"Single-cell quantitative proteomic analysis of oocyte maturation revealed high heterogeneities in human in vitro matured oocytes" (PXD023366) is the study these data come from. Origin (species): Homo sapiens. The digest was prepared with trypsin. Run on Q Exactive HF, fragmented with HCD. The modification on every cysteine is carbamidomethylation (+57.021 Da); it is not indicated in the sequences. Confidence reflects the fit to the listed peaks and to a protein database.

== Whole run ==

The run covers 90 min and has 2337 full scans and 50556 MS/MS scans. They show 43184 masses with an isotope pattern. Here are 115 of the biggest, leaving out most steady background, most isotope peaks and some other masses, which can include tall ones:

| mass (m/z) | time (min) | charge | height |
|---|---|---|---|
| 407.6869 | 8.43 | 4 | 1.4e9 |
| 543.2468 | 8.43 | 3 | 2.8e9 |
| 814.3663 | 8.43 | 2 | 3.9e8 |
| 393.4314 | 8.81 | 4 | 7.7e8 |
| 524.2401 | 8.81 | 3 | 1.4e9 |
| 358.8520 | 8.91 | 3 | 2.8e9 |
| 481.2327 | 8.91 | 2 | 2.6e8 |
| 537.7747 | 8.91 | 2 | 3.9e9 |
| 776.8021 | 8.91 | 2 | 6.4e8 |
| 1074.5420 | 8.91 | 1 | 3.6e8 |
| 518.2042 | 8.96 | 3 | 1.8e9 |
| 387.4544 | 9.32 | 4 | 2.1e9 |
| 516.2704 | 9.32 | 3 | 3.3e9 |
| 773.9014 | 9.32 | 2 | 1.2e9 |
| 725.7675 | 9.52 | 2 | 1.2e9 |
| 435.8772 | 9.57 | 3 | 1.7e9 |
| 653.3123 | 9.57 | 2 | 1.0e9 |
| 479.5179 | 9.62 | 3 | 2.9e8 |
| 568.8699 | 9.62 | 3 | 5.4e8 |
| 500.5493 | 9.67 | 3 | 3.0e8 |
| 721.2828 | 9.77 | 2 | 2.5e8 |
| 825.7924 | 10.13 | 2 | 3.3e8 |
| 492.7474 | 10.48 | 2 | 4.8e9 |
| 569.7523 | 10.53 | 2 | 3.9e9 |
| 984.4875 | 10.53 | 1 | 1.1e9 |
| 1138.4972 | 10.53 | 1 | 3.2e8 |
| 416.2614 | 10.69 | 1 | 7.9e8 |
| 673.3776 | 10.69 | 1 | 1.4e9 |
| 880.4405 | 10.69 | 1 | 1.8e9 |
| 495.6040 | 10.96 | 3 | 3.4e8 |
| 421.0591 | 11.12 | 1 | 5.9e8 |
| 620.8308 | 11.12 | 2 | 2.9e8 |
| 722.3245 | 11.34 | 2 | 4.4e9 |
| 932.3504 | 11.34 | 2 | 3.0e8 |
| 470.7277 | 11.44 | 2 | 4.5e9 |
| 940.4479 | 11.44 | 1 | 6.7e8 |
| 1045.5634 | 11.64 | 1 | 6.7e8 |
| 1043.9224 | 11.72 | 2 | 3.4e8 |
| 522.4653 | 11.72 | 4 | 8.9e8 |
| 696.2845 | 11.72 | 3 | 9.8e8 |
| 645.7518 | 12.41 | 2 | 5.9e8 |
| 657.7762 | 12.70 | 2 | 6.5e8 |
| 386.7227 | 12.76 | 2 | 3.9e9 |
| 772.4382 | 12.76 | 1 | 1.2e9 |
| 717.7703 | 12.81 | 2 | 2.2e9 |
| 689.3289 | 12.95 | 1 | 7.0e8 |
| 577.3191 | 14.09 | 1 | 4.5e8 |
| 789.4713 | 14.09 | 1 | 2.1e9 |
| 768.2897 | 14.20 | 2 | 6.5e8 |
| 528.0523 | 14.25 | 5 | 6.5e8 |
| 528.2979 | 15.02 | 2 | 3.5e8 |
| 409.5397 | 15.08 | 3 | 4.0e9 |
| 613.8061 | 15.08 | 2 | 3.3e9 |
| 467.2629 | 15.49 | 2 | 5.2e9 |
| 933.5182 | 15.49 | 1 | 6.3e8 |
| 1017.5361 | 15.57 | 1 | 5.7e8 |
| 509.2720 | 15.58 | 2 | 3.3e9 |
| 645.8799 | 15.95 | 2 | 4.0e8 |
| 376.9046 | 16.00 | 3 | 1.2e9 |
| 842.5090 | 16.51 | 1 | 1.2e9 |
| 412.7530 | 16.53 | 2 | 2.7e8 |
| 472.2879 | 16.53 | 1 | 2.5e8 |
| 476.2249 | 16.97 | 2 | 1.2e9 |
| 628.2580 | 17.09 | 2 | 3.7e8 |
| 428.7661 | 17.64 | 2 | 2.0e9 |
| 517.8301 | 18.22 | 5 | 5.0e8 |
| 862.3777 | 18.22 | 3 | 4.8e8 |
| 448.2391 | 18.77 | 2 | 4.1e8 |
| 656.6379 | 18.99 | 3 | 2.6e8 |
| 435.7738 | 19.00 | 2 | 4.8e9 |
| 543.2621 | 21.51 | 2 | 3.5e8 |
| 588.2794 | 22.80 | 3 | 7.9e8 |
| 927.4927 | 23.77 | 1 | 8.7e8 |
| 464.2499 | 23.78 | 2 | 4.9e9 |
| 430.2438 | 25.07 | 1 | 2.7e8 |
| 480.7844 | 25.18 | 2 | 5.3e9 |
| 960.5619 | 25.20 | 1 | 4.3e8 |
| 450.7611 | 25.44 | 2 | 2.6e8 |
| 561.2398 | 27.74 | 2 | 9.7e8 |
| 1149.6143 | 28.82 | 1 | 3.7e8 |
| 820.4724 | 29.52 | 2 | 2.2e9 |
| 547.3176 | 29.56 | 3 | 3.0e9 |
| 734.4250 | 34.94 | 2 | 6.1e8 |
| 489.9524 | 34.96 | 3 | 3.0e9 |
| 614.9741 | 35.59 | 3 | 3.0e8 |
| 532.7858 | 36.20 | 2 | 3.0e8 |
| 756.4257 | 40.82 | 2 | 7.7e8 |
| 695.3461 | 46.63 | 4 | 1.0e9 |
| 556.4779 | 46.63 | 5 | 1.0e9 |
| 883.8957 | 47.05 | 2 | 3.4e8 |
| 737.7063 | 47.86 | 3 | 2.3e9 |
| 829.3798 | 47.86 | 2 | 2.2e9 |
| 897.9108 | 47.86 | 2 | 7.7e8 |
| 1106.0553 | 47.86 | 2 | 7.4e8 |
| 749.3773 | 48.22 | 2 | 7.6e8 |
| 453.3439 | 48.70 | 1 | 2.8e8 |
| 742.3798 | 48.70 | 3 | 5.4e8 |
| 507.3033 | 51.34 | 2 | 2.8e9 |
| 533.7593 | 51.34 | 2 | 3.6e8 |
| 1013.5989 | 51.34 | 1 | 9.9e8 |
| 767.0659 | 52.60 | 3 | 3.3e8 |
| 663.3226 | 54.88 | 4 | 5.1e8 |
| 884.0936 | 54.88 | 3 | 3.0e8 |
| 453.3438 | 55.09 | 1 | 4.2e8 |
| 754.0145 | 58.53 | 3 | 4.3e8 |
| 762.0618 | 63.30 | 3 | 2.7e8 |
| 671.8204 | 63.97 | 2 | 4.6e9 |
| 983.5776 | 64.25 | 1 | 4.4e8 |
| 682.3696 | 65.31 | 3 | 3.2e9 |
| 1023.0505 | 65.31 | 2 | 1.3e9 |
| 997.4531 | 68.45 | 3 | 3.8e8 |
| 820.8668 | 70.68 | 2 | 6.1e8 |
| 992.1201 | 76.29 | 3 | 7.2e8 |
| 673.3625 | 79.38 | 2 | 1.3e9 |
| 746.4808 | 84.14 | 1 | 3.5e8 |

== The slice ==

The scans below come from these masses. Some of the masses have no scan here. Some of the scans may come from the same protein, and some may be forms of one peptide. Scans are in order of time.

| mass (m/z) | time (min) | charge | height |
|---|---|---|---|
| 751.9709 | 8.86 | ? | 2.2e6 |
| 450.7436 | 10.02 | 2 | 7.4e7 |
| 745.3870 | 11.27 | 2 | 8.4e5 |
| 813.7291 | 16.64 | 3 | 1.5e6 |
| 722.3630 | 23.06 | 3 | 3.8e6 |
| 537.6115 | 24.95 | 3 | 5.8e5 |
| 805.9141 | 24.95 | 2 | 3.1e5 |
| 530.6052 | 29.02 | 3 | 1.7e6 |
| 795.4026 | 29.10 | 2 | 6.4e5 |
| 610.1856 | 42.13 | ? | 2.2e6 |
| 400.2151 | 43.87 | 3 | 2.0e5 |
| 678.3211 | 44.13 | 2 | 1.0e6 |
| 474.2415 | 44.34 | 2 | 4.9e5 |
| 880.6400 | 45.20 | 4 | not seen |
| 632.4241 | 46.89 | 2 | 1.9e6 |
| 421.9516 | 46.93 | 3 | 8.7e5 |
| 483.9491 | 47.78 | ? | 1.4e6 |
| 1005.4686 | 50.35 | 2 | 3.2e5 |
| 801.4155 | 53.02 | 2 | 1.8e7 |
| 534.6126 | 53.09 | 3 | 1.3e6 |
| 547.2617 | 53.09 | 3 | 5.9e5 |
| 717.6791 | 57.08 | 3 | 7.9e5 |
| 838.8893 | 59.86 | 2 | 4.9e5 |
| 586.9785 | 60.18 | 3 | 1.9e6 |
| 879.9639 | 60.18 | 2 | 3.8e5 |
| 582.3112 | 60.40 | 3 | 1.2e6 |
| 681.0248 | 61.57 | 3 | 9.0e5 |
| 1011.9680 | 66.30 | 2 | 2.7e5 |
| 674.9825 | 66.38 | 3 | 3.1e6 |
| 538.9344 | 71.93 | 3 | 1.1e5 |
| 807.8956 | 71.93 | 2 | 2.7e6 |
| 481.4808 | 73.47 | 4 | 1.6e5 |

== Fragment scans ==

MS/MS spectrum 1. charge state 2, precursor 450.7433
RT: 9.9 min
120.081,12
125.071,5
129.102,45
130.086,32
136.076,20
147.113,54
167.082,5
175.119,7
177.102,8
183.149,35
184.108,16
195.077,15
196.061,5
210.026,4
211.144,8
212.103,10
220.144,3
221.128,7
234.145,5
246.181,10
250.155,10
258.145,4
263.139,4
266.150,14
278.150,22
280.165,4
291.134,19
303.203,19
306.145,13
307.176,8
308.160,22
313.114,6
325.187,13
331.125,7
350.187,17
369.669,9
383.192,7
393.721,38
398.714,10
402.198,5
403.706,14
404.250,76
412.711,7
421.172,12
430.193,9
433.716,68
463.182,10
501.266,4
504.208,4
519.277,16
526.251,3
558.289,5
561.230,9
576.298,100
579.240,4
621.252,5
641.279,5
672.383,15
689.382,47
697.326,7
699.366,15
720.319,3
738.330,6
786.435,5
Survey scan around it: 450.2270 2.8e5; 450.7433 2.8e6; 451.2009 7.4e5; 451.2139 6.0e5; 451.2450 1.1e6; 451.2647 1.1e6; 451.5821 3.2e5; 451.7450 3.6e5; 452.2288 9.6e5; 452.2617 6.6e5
Sequences that fit:
#1 NPIGDTGVK, probability 0.99
From: NACHT, LRR and PYD domains-containing protein 7 (NLRP7, Q8WX94)
Explained peaks: {"129.102": "y1-H2O", "130.086": "y1-NH3", "147.113": "y1", "183.149": "internal PI-CO", "184.108": "a2", "195.077": "b2-NH3", "211.144": "internal PI", "212.103": "b2", "246.181": "y2", "258.145": "internal TGV", "303.203": "y3", "307.176": "b3-H2O", "308.160": "b3-NH3", "325.187": "b3", "331.125": "internal GDTG", "383.192": "internal PIGD", "393.721": "y8^2", "404.250": "y4", "501.266": "y5-H2O", "519.277": "y5", "558.289": "y6-H2O", "576.298": "y6", "689.382": "y7", "786.435": "y8"}

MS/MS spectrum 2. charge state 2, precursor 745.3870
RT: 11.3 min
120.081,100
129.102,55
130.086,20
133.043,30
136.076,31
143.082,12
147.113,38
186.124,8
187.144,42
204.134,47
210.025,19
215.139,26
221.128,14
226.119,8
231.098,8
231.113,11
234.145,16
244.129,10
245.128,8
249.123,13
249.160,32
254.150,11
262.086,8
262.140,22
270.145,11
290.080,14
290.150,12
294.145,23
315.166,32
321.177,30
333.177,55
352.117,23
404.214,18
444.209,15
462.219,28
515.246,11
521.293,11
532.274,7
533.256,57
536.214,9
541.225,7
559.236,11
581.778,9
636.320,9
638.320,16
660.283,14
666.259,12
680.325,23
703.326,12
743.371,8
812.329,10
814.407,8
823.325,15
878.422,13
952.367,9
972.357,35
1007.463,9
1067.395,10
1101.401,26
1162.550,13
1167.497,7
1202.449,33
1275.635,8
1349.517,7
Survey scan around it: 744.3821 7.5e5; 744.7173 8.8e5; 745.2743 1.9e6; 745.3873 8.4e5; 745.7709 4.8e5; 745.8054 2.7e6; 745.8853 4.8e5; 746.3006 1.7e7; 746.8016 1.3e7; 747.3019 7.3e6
Sequences that fit:
#1 TIIGYQAHADTATK, probability 0.90
From: Eukaryotic translation initiation factor 4E type 1B (EIF4E1B, A6NMX2)
Explained peaks: {"129.102": "y1-H2O", "130.086": "y1-NH3", "136.076": "imm(Y)", "147.113": "y1", "187.144": "a2", "215.139": "b2", "581.778": "y11^2", "638.320": "y12^2", "743.371": "y7", "814.407": "y8", "1162.550": "y11", "1275.635": "y12"}

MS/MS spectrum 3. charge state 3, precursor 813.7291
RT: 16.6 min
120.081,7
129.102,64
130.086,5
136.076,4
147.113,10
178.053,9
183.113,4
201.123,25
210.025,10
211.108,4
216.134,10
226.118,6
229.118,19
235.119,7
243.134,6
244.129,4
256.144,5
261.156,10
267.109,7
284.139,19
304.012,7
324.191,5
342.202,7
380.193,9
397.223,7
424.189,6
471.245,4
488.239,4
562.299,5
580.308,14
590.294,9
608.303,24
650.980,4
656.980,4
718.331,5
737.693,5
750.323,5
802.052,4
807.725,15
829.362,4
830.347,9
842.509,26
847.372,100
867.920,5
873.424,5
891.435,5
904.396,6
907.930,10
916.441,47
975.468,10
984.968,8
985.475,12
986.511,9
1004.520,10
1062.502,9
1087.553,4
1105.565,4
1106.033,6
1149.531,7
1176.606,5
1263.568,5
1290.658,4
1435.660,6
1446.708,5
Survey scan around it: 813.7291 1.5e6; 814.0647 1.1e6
Sequences that fit:
#1 EVLEHPWITANSSKPSNCQNK, probability 0.99
From: Aurora kinase A (AURKA, O14965)
Explained peaks: {"129.102": "y1-H2O", "130.086": "y1-NH3", "147.113": "y1", "201.123": "a2", "211.108": "b2-H2O", "216.134": "internal SK", "229.118": "b2", "235.119": "internal HP", "243.134": "internal LE", "244.129": "y2-NH3", "256.144": "internal PW-CO", "261.156": "y2", "267.109": "internal EH", "284.139": "internal PW", "324.191": "b3-H2O", "342.202": "b3", "380.193": "internal LEH", "397.223": "internal PWI", "424.189": "y7^2", "471.245": "b4", "488.239": "y8^2", "580.308": "a5", "590.294": "b5-H2O", "608.303": "b5", "718.331": "y13^2", "737.693": "y19^3", "750.323": "y6", "807.725": "prec-H2O^3", "829.362": "y7-H2O", "830.347": "y7-NH3", "847.372": "y7", "867.920": "y15^2", "873.424": "b7-H2O", "891.435": "b7", "907.930": "y16-NH3^2", "916.441": "y16^2", "975.468": "y8", "984.968": "y17^2", "985.475": "y17^2 13C", "986.511": "b8-H2O", "1004.520": "b8", "1062.502": "y9", "1087.553": "b9-H2O", "1105.565": "b9", "1106.033": "y19^2", "1149.531": "y10", "1176.606": "b10", "1263.568": "y11", "1290.658": "b11", "1435.660": "y13", "1446.708": "b13-H2O"}

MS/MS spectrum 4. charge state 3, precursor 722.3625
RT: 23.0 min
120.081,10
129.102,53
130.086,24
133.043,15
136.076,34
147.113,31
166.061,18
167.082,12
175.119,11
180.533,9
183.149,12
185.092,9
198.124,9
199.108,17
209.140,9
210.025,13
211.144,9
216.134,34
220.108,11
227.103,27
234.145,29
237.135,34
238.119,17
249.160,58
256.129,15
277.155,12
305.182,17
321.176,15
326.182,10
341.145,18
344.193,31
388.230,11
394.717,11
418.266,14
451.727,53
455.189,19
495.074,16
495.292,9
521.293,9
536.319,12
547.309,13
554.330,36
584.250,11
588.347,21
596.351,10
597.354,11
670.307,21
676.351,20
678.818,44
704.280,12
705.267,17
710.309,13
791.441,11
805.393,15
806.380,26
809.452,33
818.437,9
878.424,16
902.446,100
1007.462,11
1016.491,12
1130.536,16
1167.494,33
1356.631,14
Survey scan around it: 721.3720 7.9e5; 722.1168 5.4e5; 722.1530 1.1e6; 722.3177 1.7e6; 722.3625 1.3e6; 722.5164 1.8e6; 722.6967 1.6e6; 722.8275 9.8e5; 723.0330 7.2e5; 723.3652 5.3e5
Sequences that fit:
#1 SKQPLPSAPENNPEEELASK, probability 0.99
From: Aurora kinase A (AURKA, O14965)
Explained peaks: {"129.102": "y1-H2O", "130.086": "y1-NH3", "147.113": "y1", "167.082": "internal PS-H2O", "183.149": "internal PL-CO", "185.092": "internal PS", "198.124": "b2-H2O", "199.108": "b2-NH3", "211.144": "internal PL", "216.134": "b2", "227.103": "internal PE", "234.145": "y2", "238.119": "internal PSA-H2O", "256.129": "internal PSA", "305.182": "y3", "326.182": "b3-H2O", "341.145": "internal PEN", "344.193": "b3", "418.266": "y4", "451.727": "y8^2", "455.189": "internal PENN", "536.319": "b5-H2O", "547.309": "y5", "554.330": "b5", "670.307": "y12-NH3^2", "676.351": "y6", "678.818": "y12^2", "791.441": "b8-H2O", "805.393": "y7", "806.380": "y15^2", "809.452": "b8", "902.446": "y8", "1016.491": "y9", "1130.536": "y10", "1356.631": "y12"}
Likely interfering peptide: YICENQDSISSK (2+), giving b2 277.155, y3 321.176, y5 521.293, y8 878.424, y9 1007.462, y10 1167.494

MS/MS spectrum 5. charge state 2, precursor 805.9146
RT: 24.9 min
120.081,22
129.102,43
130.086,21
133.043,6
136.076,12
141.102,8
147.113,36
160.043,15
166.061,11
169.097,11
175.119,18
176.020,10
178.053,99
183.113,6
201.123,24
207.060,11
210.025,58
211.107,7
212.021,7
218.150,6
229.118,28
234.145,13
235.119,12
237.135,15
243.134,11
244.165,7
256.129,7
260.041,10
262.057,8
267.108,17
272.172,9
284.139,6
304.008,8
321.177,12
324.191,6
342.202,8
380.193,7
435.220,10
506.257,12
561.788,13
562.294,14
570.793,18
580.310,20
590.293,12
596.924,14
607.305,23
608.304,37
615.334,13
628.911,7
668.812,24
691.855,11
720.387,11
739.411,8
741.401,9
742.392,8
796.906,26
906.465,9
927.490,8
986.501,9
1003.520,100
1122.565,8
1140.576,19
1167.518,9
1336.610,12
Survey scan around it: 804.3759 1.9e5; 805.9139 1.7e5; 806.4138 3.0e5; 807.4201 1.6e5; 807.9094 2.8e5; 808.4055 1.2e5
Relative to scan 3, this peptide measures about 828.35 Da lighter. The peaks in common include scan 3's b2, b3, b5 and y1. Shifted by that mass, divided by the ion's charge: scan 3's y9 to 234.145 (y2 here), y10 to 321.177 (y3 here), y11 to 435.220 (y4 here), y13 to 607.305 (y6 here), y17^2 to 570.793 (y10^2 here).
Sequences that fit:
#1 EVLEHPWITANSSK, probability 0.99
From: Aurora kinase A (AURKA, O14965)
Explained peaks: {"129.102": "y1-H2O", "130.086": "y1-NH3", "147.113": "y1", "201.123": "a2", "211.107": "b2-H2O", "229.118": "b2", "234.145": "y2", "235.119": "internal HP", "243.134": "internal LE", "267.108": "internal EH", "284.139": "internal PW", "321.177": "y3", "324.191": "b3-H2O", "342.202": "b3", "380.193": "internal LEH", "435.220": "y4", "506.257": "y5", "561.788": "y10-H2O^2", "562.294": "y10-H2O^2 13C", "570.793": "y10^2", "580.310": "a5", "590.293": "b5-H2O", "607.305": "y6", "608.304": "b5", "691.855": "y12^2", "720.387": "y7", "796.906": "prec-H2O^2", "906.465": "y8", "986.501": "b8-H2O", "1003.520": "y9", "1122.565": "y10-H2O", "1140.576": "y10"}

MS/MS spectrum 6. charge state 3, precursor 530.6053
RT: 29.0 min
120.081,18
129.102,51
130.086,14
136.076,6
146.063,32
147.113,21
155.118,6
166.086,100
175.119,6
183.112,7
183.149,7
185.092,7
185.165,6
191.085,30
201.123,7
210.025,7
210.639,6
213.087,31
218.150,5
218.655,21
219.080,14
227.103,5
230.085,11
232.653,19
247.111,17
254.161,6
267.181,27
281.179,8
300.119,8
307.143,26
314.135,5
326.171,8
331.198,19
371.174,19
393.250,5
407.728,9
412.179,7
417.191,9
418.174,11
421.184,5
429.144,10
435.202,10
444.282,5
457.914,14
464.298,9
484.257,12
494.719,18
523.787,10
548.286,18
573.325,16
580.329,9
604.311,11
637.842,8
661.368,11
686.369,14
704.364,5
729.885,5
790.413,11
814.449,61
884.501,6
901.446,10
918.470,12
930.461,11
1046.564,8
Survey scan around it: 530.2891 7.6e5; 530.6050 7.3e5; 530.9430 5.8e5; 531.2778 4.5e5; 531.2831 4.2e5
Sequences that fit:
#1 MSPDIKQELLQCK, probability 0.99
From: NACHT, LRR and PYD domains-containing protein 7 (NLRP7, Q8WX94)
Explained peaks: {"129.102": "y1-H2O", "130.086": "y1-NH3", "147.113": "y1", "191.085": "a2", "219.080": "b2", "300.119": "internal SPD", "307.143": "y2", "326.171": "internal PDI", "417.191": "y3-H2O", "418.174": "y3-NH3", "435.202": "y3", "457.914": "y11^3", "523.787": "y8^2", "548.286": "y4", "580.329": "y9^2", "637.842": "y10^2", "661.368": "y5", "686.369": "y11^2", "729.885": "y12^2", "790.413": "y6", "901.446": "y7-NH3", "918.470": "y7", "1046.564": "y8"}
Likely interfering peptide: LPRPPPPEMPESLK (3+), giving b4 464.298, y5 573.325, y6 704.364, b8 884.501, y8 930.461

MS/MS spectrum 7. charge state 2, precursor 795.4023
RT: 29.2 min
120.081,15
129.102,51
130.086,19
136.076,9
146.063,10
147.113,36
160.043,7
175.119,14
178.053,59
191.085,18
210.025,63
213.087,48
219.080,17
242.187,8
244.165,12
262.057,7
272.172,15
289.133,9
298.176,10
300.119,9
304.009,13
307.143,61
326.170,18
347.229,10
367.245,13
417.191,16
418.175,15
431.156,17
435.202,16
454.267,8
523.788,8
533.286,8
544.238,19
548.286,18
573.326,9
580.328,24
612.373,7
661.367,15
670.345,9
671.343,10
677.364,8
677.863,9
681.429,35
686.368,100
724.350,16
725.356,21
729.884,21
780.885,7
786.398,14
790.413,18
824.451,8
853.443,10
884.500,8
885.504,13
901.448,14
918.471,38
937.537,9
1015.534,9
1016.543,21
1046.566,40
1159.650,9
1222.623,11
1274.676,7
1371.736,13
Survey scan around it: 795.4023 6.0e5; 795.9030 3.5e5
The same neutral mass as scan 6, in a different charge state and at about the same time. The peaks in common include scan 6's y5, y6, y7, y8, y8^2, y9^2, y11^2 and y12^2.
Sequences that fit:
#1 MSPDIKQELLQCK, probability 0.99
From: NACHT, LRR and PYD domains-containing protein 7 (NLRP7, Q8WX94)
Explained peaks: {"129.102": "y1-H2O", "130.086": "y1-NH3", "147.113": "y1", "191.085": "a2", "213.087": "internal PD", "219.080": "b2", "242.187": "internal IK", "289.133": "y2-H2O", "300.119": "internal SPD", "307.143": "y2", "326.170": "internal PDI", "417.191": "y3-H2O", "418.175": "y3-NH3", "431.156": "b4", "435.202": "y3", "454.267": "internal PDIK", "523.788": "y8^2", "544.238": "b5", "548.286": "y4", "580.328": "y9^2", "661.367": "y5", "677.364": "y11-H2O^2", "677.863": "y11-H2O^2 13C", "686.368": "y11^2", "729.884": "y12^2", "786.398": "prec-H2O^2", "790.413": "y6", "901.448": "y7-NH3", "918.471": "y7", "1046.566": "y8", "1159.650": "y9", "1274.676": "y10", "1371.736": "y11"}

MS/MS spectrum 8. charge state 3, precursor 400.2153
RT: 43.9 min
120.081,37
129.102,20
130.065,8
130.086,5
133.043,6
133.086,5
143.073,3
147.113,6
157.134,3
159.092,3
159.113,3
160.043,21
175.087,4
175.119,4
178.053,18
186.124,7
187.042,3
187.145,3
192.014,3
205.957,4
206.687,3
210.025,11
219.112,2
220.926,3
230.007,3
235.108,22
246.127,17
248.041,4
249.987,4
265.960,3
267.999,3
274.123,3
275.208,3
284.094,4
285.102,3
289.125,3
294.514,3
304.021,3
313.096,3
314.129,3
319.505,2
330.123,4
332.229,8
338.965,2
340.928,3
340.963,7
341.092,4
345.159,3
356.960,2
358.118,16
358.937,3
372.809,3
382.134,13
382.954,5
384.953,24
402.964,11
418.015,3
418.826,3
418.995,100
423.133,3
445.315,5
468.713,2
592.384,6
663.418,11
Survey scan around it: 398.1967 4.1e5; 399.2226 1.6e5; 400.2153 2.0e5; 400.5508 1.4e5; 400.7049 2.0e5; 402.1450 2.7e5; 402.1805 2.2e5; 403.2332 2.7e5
Sequences that fit:
#1 DFCLAFIGKK, probability 0.99
From: NACHT, LRR and PYD domains-containing protein 7 (NLRP7, Q8WX94)
Explained peaks: {"120.081": "imm(F)", "129.102": "y1-H2O", "130.086": "y1-NH3", "133.043": "imm(C(cam))", "147.113": "y1", "235.108": "a2", "275.208": "y2", "332.229": "y3", "345.159": "internal CLA", "423.133": "b3", "445.315": "y4", "592.384": "y5", "663.418": "y6"}

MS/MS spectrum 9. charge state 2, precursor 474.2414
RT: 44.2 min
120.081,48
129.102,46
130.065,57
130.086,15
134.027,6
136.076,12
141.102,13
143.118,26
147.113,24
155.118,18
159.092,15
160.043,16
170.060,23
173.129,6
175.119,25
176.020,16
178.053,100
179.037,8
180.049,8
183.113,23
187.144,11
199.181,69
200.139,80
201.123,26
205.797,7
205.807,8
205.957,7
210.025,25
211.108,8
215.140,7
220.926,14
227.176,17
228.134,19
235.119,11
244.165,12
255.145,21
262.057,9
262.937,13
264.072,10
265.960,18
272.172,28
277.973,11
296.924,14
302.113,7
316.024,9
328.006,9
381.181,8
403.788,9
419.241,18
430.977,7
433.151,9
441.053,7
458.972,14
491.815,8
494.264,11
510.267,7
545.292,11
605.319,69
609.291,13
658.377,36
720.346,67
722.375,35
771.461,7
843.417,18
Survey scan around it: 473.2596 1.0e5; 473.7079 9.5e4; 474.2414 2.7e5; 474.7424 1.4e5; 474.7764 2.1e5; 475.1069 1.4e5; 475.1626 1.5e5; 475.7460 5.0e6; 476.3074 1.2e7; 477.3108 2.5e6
Sequences that fit:
#1 NLDWFPR, probability 0.99
From: Inositol 1,4,5-trisphosphate-gated calcium channel ITPR1 (ITPR1, Q14643) (or a close relative)
Explained peaks: {"120.081": "imm(F)", "159.092": "imm(W)", "175.119": "y1", "200.139": "a2", "211.108": "b2-NH3", "228.134": "b2", "255.145": "y2-NH3", "272.172": "y2", "419.241": "y3", "605.319": "y4", "720.346": "y5"}
Likely interfering peptide: LILDLSM[+15.9949]K (2+), giving y1 147.113, b2 227.176, y3 381.181, y4 494.264, y5 609.291, y6 722.375

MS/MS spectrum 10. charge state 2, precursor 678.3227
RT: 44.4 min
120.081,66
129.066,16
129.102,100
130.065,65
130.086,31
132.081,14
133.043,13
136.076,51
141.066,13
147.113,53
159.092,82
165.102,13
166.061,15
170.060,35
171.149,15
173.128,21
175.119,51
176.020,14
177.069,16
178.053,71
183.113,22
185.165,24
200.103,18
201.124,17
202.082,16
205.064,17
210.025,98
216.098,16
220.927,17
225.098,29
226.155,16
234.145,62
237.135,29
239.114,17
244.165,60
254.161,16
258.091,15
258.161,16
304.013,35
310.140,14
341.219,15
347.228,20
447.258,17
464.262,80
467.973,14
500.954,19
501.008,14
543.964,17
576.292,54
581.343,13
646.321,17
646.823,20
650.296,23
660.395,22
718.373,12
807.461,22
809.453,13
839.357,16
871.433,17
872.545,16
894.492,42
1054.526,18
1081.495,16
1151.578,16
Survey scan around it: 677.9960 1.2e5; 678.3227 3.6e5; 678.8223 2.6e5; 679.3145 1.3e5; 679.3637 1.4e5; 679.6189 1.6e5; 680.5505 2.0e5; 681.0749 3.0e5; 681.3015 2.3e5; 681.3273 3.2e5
Sequences that fit:
#1 M[+15.9949]GPCSFAELISK, probability 0.99
From: NACHT, LRR and PYD domains-containing protein 7 (NLRP7, Q8WX94)
Explained peaks: {"120.081": "imm(F)", "129.102": "y1-H2O", "130.086": "y1-NH3", "133.043": "imm(C(cam))", "141.066": "b2-CH4SO", "147.113": "y1", "177.069": "a2", "205.064": "b2", "234.145": "y2", "347.228": "y3", "576.292": "y10^2", "646.321": "prec-CH4SO^2", "646.823": "prec-CH4SO^2 13C", "660.395": "y6", "807.461": "y7", "894.492": "y8", "1054.526": "y9", "1151.578": "y10"}

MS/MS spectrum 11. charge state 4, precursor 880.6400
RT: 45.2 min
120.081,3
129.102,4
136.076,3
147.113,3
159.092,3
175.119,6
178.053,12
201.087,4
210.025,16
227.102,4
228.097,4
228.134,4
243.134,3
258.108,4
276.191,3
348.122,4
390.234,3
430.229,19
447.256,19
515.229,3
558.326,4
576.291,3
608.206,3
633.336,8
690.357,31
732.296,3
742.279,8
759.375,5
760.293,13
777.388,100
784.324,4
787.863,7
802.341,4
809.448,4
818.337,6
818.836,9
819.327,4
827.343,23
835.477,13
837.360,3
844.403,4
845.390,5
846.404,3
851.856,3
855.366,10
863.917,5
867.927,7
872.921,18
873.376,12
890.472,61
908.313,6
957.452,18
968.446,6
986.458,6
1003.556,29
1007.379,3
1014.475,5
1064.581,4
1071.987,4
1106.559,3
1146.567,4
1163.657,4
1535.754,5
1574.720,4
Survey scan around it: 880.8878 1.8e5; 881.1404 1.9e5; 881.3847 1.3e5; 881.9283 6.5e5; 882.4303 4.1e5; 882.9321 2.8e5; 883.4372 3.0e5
Sequences that fit:
#1 AEM[+15.9949]MEDGQVQEIDNPELGDAEEDSELAKPGEK, probability 0.85
#2 AEMM[+15.9949]EDGQVQEIDNPELGDAEEDSELAKPGEK, probability 0.05
From: NACHT, LRR and PYD domains-containing protein 7 (NLRP7, Q8WX94)
Explained peaks for the first candidate: {"129.102": "y1-H2O", "147.113": "y1", "201.087": "b2", "348.122": "b3", "430.229": "y4", "558.326": "y5", "608.206": "b5", "787.863": "y15^2", "844.403": "y16^2", "908.313": "b8", "957.452": "y18^2", "1007.379": "b9", "1014.475": "y19^2", "1071.987": "y20^2", "1574.720": "y15"}

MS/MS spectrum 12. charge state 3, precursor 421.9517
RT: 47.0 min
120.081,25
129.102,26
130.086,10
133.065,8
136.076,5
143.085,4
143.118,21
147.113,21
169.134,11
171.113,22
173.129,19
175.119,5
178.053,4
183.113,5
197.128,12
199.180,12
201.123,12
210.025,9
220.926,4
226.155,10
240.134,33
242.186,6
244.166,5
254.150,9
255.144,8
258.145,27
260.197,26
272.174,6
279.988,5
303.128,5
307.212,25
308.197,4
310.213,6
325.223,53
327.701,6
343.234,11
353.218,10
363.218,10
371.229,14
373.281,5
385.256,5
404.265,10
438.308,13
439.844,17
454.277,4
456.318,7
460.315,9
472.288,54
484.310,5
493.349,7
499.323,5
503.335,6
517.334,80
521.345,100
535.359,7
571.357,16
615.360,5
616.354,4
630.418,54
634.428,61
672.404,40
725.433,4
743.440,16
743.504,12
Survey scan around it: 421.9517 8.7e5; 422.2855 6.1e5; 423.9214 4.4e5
Sequences that fit:
#1 KPVPVLLGSLLK, probability 0.99
From: NACHT, LRR and PYD domains-containing protein 7 (NLRP7, Q8WX94)
Explained peaks: {"129.102": "y1-H2O", "130.086": "y1-NH3", "147.113": "y1", "169.134": "internal PV-CO", "173.129": "internal SL-CO", "183.113": "internal SL-H2O", "197.128": "internal PV", "201.123": "internal SL", "226.155": "b2", "240.134": "internal LGS-H2O", "242.186": "y2-H2O", "258.145": "internal LGS", "260.197": "y2", "307.212": "b3-H2O", "308.197": "b3-NH3", "310.213": "internal PVL", "325.223": "b3", "373.281": "y3", "404.265": "b4-H2O", "460.315": "y4", "493.349": "a5", "499.323": "y5-H2O", "503.335": "b5-H2O", "517.334": "y5", "521.345": "b5", "630.418": "y6", "634.428": "b6", "743.504": "y7"}
Likely interfering peptide: VATVSLPR (2+), giving b2 171.113, y1 175.119, y2 272.174, b4 371.229, y3 385.256, y4 472.288, y5 571.357, y6 672.404, y7 743.440

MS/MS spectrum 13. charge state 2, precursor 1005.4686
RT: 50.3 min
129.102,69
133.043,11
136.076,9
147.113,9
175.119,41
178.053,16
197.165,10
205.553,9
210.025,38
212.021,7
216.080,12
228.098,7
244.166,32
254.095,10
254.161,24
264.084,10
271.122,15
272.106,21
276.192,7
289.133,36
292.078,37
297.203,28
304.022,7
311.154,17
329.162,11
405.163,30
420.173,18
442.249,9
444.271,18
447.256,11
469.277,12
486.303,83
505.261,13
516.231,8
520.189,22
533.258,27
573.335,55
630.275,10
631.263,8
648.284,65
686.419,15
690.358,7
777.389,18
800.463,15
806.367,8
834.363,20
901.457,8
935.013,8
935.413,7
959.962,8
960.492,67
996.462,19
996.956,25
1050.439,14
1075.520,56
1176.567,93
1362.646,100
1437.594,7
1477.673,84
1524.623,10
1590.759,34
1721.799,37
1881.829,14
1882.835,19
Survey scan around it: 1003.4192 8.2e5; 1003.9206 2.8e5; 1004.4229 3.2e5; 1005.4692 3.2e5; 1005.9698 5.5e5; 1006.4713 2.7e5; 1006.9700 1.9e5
Sequences that fit:
#1 KCMLDWTDCNLSPTLR, probability 0.99
From: NACHT, LRR and PYD domains-containing protein 7 (NLRP7, Q8WX94)
Explained peaks: {"133.043": "imm(C(cam))", "175.119": "y1", "264.084": "internal CM-CO", "271.122": "b2-H2O", "272.106": "b2-NH3", "289.133": "b2", "292.078": "internal CM", "405.163": "internal CML", "420.173": "b3", "469.277": "y4-NH3", "486.303": "y4", "505.261": "a4", "516.231": "b4-NH3", "520.189": "internal CMLD", "533.258": "b4", "573.335": "y5", "630.275": "b5-H2O", "631.263": "b5-NH3", "648.284": "b5", "686.419": "y6", "800.463": "y7", "806.367": "a6", "834.363": "b6", "935.413": "b7", "960.492": "y8", "996.462": "prec-H2O^2", "996.956": "prec-NH3^2", "1050.439": "b8", "1075.520": "y9", "1176.567": "y10", "1362.646": "y11", "1437.594": "b11", "1477.673": "y12", "1524.623": "b12", "1590.759": "y13", "1721.799": "y14", "1881.829": "y15", "1882.835": "y15 13C"}

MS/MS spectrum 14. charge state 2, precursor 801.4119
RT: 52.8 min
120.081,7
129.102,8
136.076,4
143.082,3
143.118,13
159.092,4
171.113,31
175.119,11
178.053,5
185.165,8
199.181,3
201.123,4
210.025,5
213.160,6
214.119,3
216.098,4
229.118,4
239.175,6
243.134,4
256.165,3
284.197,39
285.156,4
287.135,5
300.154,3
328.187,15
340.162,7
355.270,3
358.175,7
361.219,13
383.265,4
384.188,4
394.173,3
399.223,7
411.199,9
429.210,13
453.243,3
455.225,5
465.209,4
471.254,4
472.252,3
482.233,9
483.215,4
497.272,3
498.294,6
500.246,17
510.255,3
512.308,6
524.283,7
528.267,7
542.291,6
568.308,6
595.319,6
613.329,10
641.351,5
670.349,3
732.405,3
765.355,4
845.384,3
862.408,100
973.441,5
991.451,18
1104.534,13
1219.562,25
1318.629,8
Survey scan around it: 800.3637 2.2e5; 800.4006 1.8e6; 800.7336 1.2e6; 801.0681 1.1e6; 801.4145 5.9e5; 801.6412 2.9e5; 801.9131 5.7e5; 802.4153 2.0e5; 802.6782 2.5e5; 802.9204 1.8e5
Sequences that fit:
#1 AVLVDLEPGTMDSVR, probability 0.99
From: Tubulin beta-8 chain (TUBB8, Q3ZCM7) (or a close relative)
Explained peaks: {"143.118": "a2", "171.113": "b2", "175.119": "y1", "185.165": "internal VL-CO", "201.123": "internal DL-CO", "213.160": "internal VL", "229.118": "internal DL", "243.134": "internal LE", "284.197": "b3", "328.187": "internal LVD", "355.270": "a4", "361.219": "y3", "383.265": "b4", "498.294": "b5", "765.355": "y7", "845.384": "y8-NH3", "862.408": "y8", "973.441": "y9-H2O", "991.451": "y9", "1104.534": "y10", "1219.562": "y11", "1318.629": "y12"}

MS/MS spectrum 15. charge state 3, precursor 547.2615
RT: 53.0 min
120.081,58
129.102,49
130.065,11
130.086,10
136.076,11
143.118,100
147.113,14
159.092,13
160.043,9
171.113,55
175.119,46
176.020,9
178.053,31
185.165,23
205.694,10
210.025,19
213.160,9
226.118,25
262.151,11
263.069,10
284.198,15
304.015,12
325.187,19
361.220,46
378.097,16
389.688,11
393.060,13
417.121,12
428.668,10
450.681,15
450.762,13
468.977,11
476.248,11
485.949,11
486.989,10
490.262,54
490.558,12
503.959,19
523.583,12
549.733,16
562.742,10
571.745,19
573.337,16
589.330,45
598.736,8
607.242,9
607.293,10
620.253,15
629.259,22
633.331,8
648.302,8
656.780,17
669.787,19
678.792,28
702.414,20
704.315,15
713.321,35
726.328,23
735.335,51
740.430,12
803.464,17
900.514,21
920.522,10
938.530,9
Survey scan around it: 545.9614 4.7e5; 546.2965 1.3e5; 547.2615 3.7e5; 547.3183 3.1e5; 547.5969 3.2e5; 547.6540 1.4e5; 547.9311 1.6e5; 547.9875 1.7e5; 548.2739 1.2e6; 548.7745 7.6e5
Sequences that fit: none found

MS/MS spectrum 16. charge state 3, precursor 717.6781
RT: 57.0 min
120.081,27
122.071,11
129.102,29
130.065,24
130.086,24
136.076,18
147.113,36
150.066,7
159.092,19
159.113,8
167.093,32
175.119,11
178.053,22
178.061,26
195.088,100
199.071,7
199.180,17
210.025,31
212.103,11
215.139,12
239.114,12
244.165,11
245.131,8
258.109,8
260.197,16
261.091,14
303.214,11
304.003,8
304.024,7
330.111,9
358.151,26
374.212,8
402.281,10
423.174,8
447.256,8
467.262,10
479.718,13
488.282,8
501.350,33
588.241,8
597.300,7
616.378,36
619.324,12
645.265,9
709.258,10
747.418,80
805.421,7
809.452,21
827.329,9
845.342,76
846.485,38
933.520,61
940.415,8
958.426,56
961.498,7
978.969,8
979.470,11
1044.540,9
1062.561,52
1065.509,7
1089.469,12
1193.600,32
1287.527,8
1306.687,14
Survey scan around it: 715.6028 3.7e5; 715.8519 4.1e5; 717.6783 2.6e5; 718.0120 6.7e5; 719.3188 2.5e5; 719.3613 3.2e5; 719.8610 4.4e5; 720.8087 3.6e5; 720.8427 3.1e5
Sequences that fit:
#1 GHYTEGAELMESVMDVVRK, probability 0.99
From: Tubulin beta-8 chain (TUBB8, Q3ZCM7)
Explained peaks: {"129.102": "y1-H2O", "130.086": "y1-NH3", "136.076": "imm(Y)", "147.113": "y1", "167.093": "a2", "195.088": "b2", "245.131": "internal LM", "258.109": "internal EGA", "261.091": "internal ME", "303.214": "y2", "358.151": "b3", "374.212": "y6^2", "402.281": "y3", "423.174": "b8^2", "467.262": "y8^2", "479.718": "b9^2", "501.350": "y4", "588.241": "b5", "597.300": "y10^2", "616.378": "y5", "645.265": "b6", "747.418": "y6", "827.329": "b8-H2O", "845.342": "b8", "846.485": "y7", "933.520": "y8", "940.415": "b9-H2O", "958.426": "b9", "978.969": "y17^2", "979.470": "y17^2 13C", "1062.561": "y9", "1089.469": "b10", "1193.600": "y10", "1287.527": "b12-H2O", "1306.687": "y11"}

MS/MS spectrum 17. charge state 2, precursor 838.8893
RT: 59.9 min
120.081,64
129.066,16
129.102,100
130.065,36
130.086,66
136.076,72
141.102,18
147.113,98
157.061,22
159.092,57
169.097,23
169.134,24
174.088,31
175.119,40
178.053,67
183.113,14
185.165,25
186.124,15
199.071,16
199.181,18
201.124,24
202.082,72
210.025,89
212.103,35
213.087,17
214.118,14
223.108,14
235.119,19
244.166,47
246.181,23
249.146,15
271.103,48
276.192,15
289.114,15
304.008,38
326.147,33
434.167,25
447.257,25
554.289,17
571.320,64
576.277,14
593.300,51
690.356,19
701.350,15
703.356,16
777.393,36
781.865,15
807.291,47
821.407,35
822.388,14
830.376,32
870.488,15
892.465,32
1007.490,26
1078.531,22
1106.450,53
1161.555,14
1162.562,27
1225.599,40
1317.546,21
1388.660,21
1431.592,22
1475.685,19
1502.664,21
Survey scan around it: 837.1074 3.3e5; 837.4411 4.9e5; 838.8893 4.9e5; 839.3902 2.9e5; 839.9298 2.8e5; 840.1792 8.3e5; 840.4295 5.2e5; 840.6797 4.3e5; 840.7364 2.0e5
Sequences that fit:
#1 NSSYFADWLPNNVK + a sodium ion in place of a proton (+21.982 Da) (site open), probability 0.90
From: Tubulin beta-8 chain (TUBB8, Q3ZCM7)
Explained peaks: {"120.081": "imm(F)", "129.102": "y1-H2O", "130.086": "y1-NH3", "136.076": "imm(Y)", "147.113": "y1", "159.092": "imm(W)", "174.088": "a2", "186.124": "internal NV-CO", "202.082": "b2", "212.103": "internal PN", "214.118": "internal NV", "246.181": "y2", "271.103": "b3-H2O", "289.114": "b3", "326.147": "internal PNN", "434.167": "b4-H2O", "554.289": "y5-NH3", "571.320": "y5", "781.865": "y13^2", "807.291": "b7", "830.376": "prec-NH3^2", "870.488": "y7", "1007.490": "y8", "1078.531": "y9", "1106.450": "b9", "1225.599": "y10", "1317.546": "b11", "1388.660": "y11", "1431.592": "b12", "1475.685": "y12"}

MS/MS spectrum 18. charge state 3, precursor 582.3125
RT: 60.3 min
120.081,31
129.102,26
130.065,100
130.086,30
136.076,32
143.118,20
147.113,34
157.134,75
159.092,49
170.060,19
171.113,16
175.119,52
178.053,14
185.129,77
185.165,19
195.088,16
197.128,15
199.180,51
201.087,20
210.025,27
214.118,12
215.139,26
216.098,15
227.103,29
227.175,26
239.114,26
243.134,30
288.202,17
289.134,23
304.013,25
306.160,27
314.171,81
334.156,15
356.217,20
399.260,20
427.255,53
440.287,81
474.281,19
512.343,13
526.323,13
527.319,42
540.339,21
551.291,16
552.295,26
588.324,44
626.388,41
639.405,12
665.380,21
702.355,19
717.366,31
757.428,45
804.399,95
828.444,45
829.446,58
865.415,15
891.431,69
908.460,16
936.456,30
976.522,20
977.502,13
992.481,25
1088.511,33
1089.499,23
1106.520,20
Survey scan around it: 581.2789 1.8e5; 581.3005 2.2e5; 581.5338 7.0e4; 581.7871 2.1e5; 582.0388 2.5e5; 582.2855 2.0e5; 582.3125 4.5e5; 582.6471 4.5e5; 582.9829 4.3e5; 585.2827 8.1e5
Sequences that fit:
#1 LAEILVNTSSENWIR, probability 0.99
From: NACHT, LRR and PYD domains-containing protein 7 (NLRP7, Q8WX94)
Explained peaks: {"157.134": "a2", "159.092": "imm(W)", "175.119": "y1", "185.129": "b2", "288.202": "y2", "314.171": "b3", "356.217": "internal EIL", "399.260": "a4", "427.255": "b4", "440.287": "internal ILVN", "474.281": "y3", "512.343": "a5", "540.339": "b5", "588.324": "y4", "639.405": "b6", "717.366": "y5", "804.399": "y6", "891.431": "y7", "992.481": "y8", "1088.511": "y9-H2O", "1089.499": "y9-NH3", "1106.520": "y9"}

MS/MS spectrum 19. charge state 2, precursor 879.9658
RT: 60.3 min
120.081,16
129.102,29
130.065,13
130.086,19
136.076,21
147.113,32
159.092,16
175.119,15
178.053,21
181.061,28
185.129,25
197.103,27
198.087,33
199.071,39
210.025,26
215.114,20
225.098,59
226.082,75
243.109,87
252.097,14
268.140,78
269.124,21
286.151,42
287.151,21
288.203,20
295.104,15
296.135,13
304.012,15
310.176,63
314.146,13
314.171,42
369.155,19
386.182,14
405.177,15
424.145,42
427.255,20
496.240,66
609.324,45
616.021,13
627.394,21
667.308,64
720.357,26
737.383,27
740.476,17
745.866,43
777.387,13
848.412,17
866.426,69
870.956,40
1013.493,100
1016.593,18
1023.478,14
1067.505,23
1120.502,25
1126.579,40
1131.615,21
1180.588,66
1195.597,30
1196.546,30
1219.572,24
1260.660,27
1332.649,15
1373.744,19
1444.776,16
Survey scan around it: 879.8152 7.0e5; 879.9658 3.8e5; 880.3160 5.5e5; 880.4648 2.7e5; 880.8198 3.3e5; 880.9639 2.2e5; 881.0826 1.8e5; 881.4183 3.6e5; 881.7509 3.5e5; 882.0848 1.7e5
Sequences that fit:
#1 QWALEDFEIGRPLGK, probability 0.99
From: Aurora kinase A (AURKA, O14965)
Explained peaks: {"120.081": "imm(F)", "129.102": "y1-H2O", "130.086": "y1-NH3", "147.113": "y1", "159.092": "imm(W)", "287.151": "a2", "369.155": "b3-NH3", "386.182": "b3", "627.394": "y6", "740.476": "y7", "870.956": "prec-H2O^2", "1016.593": "y9", "1131.615": "y10", "1260.660": "y11", "1373.744": "y12", "1444.776": "y13"}

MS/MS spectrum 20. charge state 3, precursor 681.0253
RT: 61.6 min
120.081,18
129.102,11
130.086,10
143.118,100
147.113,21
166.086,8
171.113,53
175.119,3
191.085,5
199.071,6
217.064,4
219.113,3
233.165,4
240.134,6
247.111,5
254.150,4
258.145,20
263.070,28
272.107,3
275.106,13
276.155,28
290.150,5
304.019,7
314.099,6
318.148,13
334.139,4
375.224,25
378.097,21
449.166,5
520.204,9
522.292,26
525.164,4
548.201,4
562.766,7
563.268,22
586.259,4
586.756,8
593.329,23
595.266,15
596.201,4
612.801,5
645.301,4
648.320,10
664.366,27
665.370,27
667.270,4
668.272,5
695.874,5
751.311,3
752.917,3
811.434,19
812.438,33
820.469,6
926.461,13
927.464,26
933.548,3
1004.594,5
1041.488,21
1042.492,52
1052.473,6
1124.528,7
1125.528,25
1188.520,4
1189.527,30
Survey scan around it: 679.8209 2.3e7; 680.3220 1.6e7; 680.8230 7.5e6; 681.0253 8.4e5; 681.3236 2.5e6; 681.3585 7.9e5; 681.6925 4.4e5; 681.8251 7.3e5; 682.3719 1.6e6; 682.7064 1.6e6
Sequences that fit:
#1 MSATFIGNNTAIQELFKR, probability 0.90
From: Tubulin beta-8 chain (TUBB8, Q3ZCM7)
Explained peaks: {"120.081": "imm(F)", "175.119": "y1", "191.085": "a2", "272.107": "b3-H2O", "695.874": "y12^2", "820.469": "y6", "933.548": "y7", "1004.594": "y8"}
Likely interfering peptide: AVM[+15.9949]DDFAAFVEK (2+), giving y1 147.113, b2 171.113, y2 276.155, b3 318.148, y3 375.224, y4 522.292, b5 548.201, y5 593.329, y6 664.366, y7 811.434, y8 926.461, y9 1041.488, y10 1188.520

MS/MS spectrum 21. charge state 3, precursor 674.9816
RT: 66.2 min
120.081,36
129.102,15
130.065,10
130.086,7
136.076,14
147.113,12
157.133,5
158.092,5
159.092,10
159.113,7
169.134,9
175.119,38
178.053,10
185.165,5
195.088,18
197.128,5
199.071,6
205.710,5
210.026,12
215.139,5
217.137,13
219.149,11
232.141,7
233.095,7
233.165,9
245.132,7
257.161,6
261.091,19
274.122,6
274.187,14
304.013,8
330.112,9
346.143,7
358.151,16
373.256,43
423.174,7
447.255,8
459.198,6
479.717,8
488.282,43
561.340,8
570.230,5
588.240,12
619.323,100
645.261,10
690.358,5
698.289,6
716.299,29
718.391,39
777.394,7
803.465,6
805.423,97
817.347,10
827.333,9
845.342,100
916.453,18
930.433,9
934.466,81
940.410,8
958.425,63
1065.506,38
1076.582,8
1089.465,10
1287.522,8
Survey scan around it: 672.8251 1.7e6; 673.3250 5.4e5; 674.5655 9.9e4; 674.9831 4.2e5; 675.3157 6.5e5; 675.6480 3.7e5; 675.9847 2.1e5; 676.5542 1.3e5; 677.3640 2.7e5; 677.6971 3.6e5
Compared with scan 16, this peptide measures about 128.09 Da lighter. The peaks in common include scan 16's b3, b5, b6, b8, b8^2, b9, b9^2 and b10. Moved by the same mass: that scan's y2 to 175.119 (y1 here), y3 to 274.187 (y2 here), y4 to 373.256 (y3 here), y5 to 488.282 (y4 here), y6 to 619.323 (y5 here).
Sequences that fit:
#1 GHYTEGAELMESVMDVVR, probability 0.99
From: Tubulin beta-8 chain (TUBB8, Q3ZCM7)
Explained peaks: {"136.076": "imm(Y)", "158.092": "y1-NH3", "175.119": "y1", "195.088": "b2", "217.137": "internal LM-CO", "233.095": "internal ME-CO", "245.132": "internal LM", "257.161": "y2-NH3", "261.091": "internal ME", "274.187": "y2", "346.143": "internal VMD", "358.151": "b3", "373.256": "y3", "423.174": "b8^2", "459.198": "b4", "479.717": "b9^2", "488.282": "y4", "570.230": "b5-H2O", "588.240": "b5", "619.323": "y5", "645.261": "b6", "698.289": "b7-H2O", "716.299": "b7", "718.391": "y6", "805.423": "y7", "817.347": "a8", "827.333": "b8-H2O", "845.342": "b8", "916.453": "y8-H2O", "930.433": "a9", "934.466": "y8", "940.410": "b9-H2O", "958.425": "b9", "1065.506": "y9", "1089.465": "b10", "1287.522": "b12-H2O"}

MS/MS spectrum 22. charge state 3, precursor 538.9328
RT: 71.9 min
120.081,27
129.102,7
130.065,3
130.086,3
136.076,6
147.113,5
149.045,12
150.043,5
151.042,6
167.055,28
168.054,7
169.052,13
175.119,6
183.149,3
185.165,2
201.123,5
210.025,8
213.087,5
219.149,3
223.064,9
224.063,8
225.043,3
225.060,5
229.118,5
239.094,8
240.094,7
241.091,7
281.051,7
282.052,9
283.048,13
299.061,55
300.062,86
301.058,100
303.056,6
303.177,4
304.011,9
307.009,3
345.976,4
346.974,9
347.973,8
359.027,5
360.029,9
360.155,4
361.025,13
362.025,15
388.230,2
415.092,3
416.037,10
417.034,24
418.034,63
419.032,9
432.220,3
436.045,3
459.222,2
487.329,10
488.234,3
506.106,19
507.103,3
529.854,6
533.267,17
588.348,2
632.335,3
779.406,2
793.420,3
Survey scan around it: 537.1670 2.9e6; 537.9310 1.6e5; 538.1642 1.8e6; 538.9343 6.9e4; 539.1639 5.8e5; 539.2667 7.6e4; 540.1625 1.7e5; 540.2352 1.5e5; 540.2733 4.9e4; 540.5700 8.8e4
Sequences that fit:
#1 VEFTFPDFVTEGAR, probability 0.90
From: Aurora kinase A (AURKA, O14965)
Explained peaks: {"120.081": "imm(F)", "175.119": "y1", "201.123": "a2", "229.118": "b2", "303.177": "y3", "432.220": "y4", "459.222": "b4-H2O", "533.267": "y5", "632.335": "y6", "779.406": "y7"}

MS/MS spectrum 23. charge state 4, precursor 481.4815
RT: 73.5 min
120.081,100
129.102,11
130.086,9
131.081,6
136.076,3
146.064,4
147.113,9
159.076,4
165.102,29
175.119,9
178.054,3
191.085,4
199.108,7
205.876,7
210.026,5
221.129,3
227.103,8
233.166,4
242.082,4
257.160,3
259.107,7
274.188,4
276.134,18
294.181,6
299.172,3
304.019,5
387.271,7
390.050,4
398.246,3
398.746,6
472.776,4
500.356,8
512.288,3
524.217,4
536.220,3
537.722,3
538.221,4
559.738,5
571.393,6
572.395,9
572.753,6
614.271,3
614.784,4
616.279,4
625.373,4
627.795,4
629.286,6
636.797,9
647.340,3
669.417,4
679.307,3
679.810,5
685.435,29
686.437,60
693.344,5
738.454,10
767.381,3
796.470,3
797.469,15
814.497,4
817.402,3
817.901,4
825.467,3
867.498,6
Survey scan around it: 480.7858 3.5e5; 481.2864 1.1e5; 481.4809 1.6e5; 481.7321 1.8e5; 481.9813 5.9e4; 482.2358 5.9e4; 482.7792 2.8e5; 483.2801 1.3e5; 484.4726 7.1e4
Sequences that fit:
#1 MSATFIGNNTAIQELFK + a calcium ion in place of two protons (+37.947 Da) (site open), probability 0.40
From: Tubulin beta-8 chain (TUBB8, Q3ZCM7), if the peptide is right
Explained peaks: {"120.081": "imm(F)", "129.102": "y1-H2O", "130.086": "y1-NH3", "147.113": "y1", "191.085": "a2", "294.181": "y2", "627.795": "y11-H2O^2", "636.797": "y11^2", "693.344": "y12^2", "817.402": "y14^2", "817.901": "y14^2 13C"}

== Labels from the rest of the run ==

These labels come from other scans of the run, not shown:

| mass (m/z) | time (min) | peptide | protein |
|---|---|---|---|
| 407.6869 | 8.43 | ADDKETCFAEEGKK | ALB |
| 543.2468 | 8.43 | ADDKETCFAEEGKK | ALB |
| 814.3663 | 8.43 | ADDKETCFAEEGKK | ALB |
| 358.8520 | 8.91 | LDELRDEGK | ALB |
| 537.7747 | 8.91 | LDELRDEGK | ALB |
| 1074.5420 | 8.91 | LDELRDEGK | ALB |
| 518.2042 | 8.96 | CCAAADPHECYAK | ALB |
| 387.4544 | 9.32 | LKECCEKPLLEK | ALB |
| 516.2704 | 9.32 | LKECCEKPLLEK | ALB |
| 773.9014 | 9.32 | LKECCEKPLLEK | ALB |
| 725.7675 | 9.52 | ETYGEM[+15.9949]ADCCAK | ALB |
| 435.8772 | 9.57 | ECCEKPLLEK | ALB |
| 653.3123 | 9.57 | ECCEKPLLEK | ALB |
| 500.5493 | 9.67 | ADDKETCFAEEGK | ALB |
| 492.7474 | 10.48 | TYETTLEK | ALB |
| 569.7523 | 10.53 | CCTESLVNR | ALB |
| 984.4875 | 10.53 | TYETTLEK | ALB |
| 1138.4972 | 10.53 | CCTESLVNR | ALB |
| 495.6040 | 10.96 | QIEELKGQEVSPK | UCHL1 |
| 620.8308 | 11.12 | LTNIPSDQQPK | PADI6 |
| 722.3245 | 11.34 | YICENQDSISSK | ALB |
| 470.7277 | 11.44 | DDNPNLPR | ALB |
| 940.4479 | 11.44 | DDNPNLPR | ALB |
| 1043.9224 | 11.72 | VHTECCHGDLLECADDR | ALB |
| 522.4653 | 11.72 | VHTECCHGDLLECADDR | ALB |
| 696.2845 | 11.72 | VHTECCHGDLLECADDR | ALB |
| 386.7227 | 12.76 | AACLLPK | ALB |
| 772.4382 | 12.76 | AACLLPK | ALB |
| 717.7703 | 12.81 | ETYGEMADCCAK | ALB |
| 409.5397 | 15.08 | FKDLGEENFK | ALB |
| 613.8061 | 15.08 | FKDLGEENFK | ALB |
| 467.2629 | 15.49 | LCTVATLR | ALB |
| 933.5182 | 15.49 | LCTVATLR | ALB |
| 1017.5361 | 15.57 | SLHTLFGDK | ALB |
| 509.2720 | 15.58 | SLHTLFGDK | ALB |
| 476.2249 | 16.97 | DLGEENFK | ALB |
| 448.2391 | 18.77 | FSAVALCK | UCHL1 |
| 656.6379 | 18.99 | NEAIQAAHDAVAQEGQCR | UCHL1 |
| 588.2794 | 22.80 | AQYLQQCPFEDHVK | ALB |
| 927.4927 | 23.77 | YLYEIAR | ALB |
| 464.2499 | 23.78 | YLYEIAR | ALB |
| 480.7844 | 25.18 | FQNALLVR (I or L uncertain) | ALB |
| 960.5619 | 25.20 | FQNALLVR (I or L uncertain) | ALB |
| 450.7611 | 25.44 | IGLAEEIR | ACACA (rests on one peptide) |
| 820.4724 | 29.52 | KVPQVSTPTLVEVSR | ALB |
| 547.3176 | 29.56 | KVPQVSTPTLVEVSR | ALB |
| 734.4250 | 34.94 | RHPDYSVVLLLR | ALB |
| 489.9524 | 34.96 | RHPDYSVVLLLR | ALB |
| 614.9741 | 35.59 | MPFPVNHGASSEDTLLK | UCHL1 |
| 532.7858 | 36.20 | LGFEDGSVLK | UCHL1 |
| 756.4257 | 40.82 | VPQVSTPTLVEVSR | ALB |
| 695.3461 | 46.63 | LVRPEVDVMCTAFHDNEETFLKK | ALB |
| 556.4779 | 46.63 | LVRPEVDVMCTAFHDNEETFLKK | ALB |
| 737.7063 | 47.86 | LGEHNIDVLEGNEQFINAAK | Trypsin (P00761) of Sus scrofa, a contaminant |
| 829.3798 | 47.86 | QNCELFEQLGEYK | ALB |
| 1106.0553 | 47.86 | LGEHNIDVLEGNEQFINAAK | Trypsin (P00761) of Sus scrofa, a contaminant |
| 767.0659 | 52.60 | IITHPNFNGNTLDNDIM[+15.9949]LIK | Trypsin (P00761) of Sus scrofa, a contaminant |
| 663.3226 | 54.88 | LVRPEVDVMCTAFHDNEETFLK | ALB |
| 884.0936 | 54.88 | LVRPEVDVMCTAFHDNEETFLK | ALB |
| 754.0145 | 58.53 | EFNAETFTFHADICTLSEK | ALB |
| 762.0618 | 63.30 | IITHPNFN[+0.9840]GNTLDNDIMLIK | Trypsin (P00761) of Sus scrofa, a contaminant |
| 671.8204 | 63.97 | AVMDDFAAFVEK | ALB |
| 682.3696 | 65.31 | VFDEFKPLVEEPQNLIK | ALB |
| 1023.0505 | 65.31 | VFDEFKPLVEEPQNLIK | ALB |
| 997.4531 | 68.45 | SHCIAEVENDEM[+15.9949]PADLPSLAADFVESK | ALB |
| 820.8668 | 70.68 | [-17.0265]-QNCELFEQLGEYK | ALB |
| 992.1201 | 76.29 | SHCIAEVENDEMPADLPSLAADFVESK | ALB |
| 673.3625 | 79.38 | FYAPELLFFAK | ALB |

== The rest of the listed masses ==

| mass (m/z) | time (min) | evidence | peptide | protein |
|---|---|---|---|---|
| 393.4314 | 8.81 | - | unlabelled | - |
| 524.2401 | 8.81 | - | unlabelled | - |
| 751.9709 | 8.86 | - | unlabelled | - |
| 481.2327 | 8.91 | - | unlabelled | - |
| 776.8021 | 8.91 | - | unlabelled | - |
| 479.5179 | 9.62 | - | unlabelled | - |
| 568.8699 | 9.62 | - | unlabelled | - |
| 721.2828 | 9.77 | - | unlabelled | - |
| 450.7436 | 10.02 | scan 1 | NPIGDTGVK | NLRP7 |
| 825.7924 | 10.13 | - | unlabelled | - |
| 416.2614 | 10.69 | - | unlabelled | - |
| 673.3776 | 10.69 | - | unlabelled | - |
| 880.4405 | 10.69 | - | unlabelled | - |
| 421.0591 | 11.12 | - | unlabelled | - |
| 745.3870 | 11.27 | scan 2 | TIIGYQAHADTATK | EIF4E1B |
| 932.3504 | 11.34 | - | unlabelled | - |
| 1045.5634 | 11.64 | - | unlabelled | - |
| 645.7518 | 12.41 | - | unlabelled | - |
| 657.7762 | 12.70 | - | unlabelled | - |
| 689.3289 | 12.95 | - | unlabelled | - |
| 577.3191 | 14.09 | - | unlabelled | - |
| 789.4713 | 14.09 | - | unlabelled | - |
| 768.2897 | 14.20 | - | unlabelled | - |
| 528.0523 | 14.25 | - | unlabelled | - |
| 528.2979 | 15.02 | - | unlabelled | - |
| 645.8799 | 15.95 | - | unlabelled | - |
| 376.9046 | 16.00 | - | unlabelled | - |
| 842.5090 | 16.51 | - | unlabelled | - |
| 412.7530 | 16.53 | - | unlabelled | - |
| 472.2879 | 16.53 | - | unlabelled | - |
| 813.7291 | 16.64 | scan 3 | EVLEHPWITANSSKPSNCQNK | AURKA |
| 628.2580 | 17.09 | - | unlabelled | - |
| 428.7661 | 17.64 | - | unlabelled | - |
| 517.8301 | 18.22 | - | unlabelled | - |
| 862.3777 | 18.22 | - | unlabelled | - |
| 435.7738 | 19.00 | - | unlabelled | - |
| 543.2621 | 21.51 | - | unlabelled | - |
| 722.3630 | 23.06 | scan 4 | SKQPLPSAPENNPEEELASK | AURKA |
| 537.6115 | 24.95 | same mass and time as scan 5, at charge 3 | EVLEHPWITANSSK | AURKA |
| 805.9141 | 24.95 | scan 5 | EVLEHPWITANSSK | AURKA |
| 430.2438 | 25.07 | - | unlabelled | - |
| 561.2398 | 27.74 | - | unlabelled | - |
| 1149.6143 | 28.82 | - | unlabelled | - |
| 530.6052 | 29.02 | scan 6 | MSPDIKQELLQCK | NLRP7 |
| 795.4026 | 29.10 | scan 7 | MSPDIKQELLQCK | NLRP7 |
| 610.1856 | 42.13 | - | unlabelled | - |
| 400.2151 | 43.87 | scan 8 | DFCLAFIGKK | NLRP7 |
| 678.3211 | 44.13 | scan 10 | M[+15.9949]GPCSFAELISK | NLRP7 |
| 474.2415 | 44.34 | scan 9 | NLDWFPR | ITPR1 (or a close relative) |
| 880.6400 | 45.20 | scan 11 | AEM[+15.9949]MEDGQVQEIDNPELGDAEEDSELAKPGEK (site uncertain) | NLRP7 |
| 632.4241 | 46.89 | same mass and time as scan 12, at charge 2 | KPVPVLLGSLLK | NLRP7 |
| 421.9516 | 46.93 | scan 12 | KPVPVLLGSLLK | NLRP7 |
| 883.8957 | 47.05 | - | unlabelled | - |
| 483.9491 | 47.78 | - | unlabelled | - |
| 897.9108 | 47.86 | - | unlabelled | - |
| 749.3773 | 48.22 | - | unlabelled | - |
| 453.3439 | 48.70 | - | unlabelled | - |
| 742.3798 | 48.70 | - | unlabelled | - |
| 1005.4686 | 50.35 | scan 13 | KCMLDWTDCNLSPTLR | NLRP7 |
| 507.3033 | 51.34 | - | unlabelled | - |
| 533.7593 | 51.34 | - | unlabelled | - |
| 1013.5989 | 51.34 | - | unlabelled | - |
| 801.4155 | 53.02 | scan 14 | AVLVDLEPGTMDSVR | TUBB8 (or a close relative) |
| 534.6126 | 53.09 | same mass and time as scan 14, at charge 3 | AVLVDLEPGTMDSVR | TUBB8 (or a close relative) |
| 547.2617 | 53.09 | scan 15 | unlabelled | - |
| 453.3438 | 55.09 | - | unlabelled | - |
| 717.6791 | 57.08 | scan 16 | GHYTEGAELMESVMDVVRK | TUBB8 |
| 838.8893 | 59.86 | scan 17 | NSSYFADWLPNNVK with a sodium ion in place of a proton (+21.982 Da); the site is not settled | TUBB8 |
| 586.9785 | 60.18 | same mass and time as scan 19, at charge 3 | QWALEDFEIGRPLGK | AURKA |
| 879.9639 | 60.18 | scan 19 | QWALEDFEIGRPLGK | AURKA |
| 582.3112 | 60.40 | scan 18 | LAEILVNTSSENWIR | NLRP7 |
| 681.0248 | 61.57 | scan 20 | MSATFIGNNTAIQELFKR | TUBB8 |
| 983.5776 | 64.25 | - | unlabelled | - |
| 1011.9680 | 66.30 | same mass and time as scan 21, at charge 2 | GHYTEGAELMESVMDVVR | TUBB8 |
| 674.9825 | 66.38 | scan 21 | GHYTEGAELMESVMDVVR | TUBB8 |
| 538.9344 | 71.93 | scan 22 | VEFTFPDFVTEGAR | AURKA |
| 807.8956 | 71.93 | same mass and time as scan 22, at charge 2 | VEFTFPDFVTEGAR | AURKA |
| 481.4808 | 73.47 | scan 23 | MSATFIGNNTAIQELFK plus a calcium ion in place of two protons (+37.947 Da), site not determined (only a guess) | TUBB8, if the peptide is right |
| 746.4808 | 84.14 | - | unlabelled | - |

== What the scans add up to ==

- Scans 1, 6, 7, 8, 10, 11, 12, 13 and 18: 8 peptides of NACHT, LRR and PYD domains-containing protein 7 (NLRP7, Q8WX94). These scans cover residues 54-68, 89-120, 190-205, 218-229, 277-288, 542-554, 722-731 and 856-864 of its 980 residues.
- Scans 3, 4, 5, 19 and 22: 5 peptides of Aurora kinase A (AURKA, O14965). These scans cover residues 98-117, 127-141, 344-357 and 376-396 of its 403 residues.
- Scans 14, 16, 17, 20 and 21: 5 peptides of Tubulin beta-8 chain (TUBB8, Q3ZCM7). These scans cover residues 63-77, 104-122, 337-350 and 363-380 of its 444 residues. 1 of the peptides could also come from a close relative. Scan 23 may belong here too.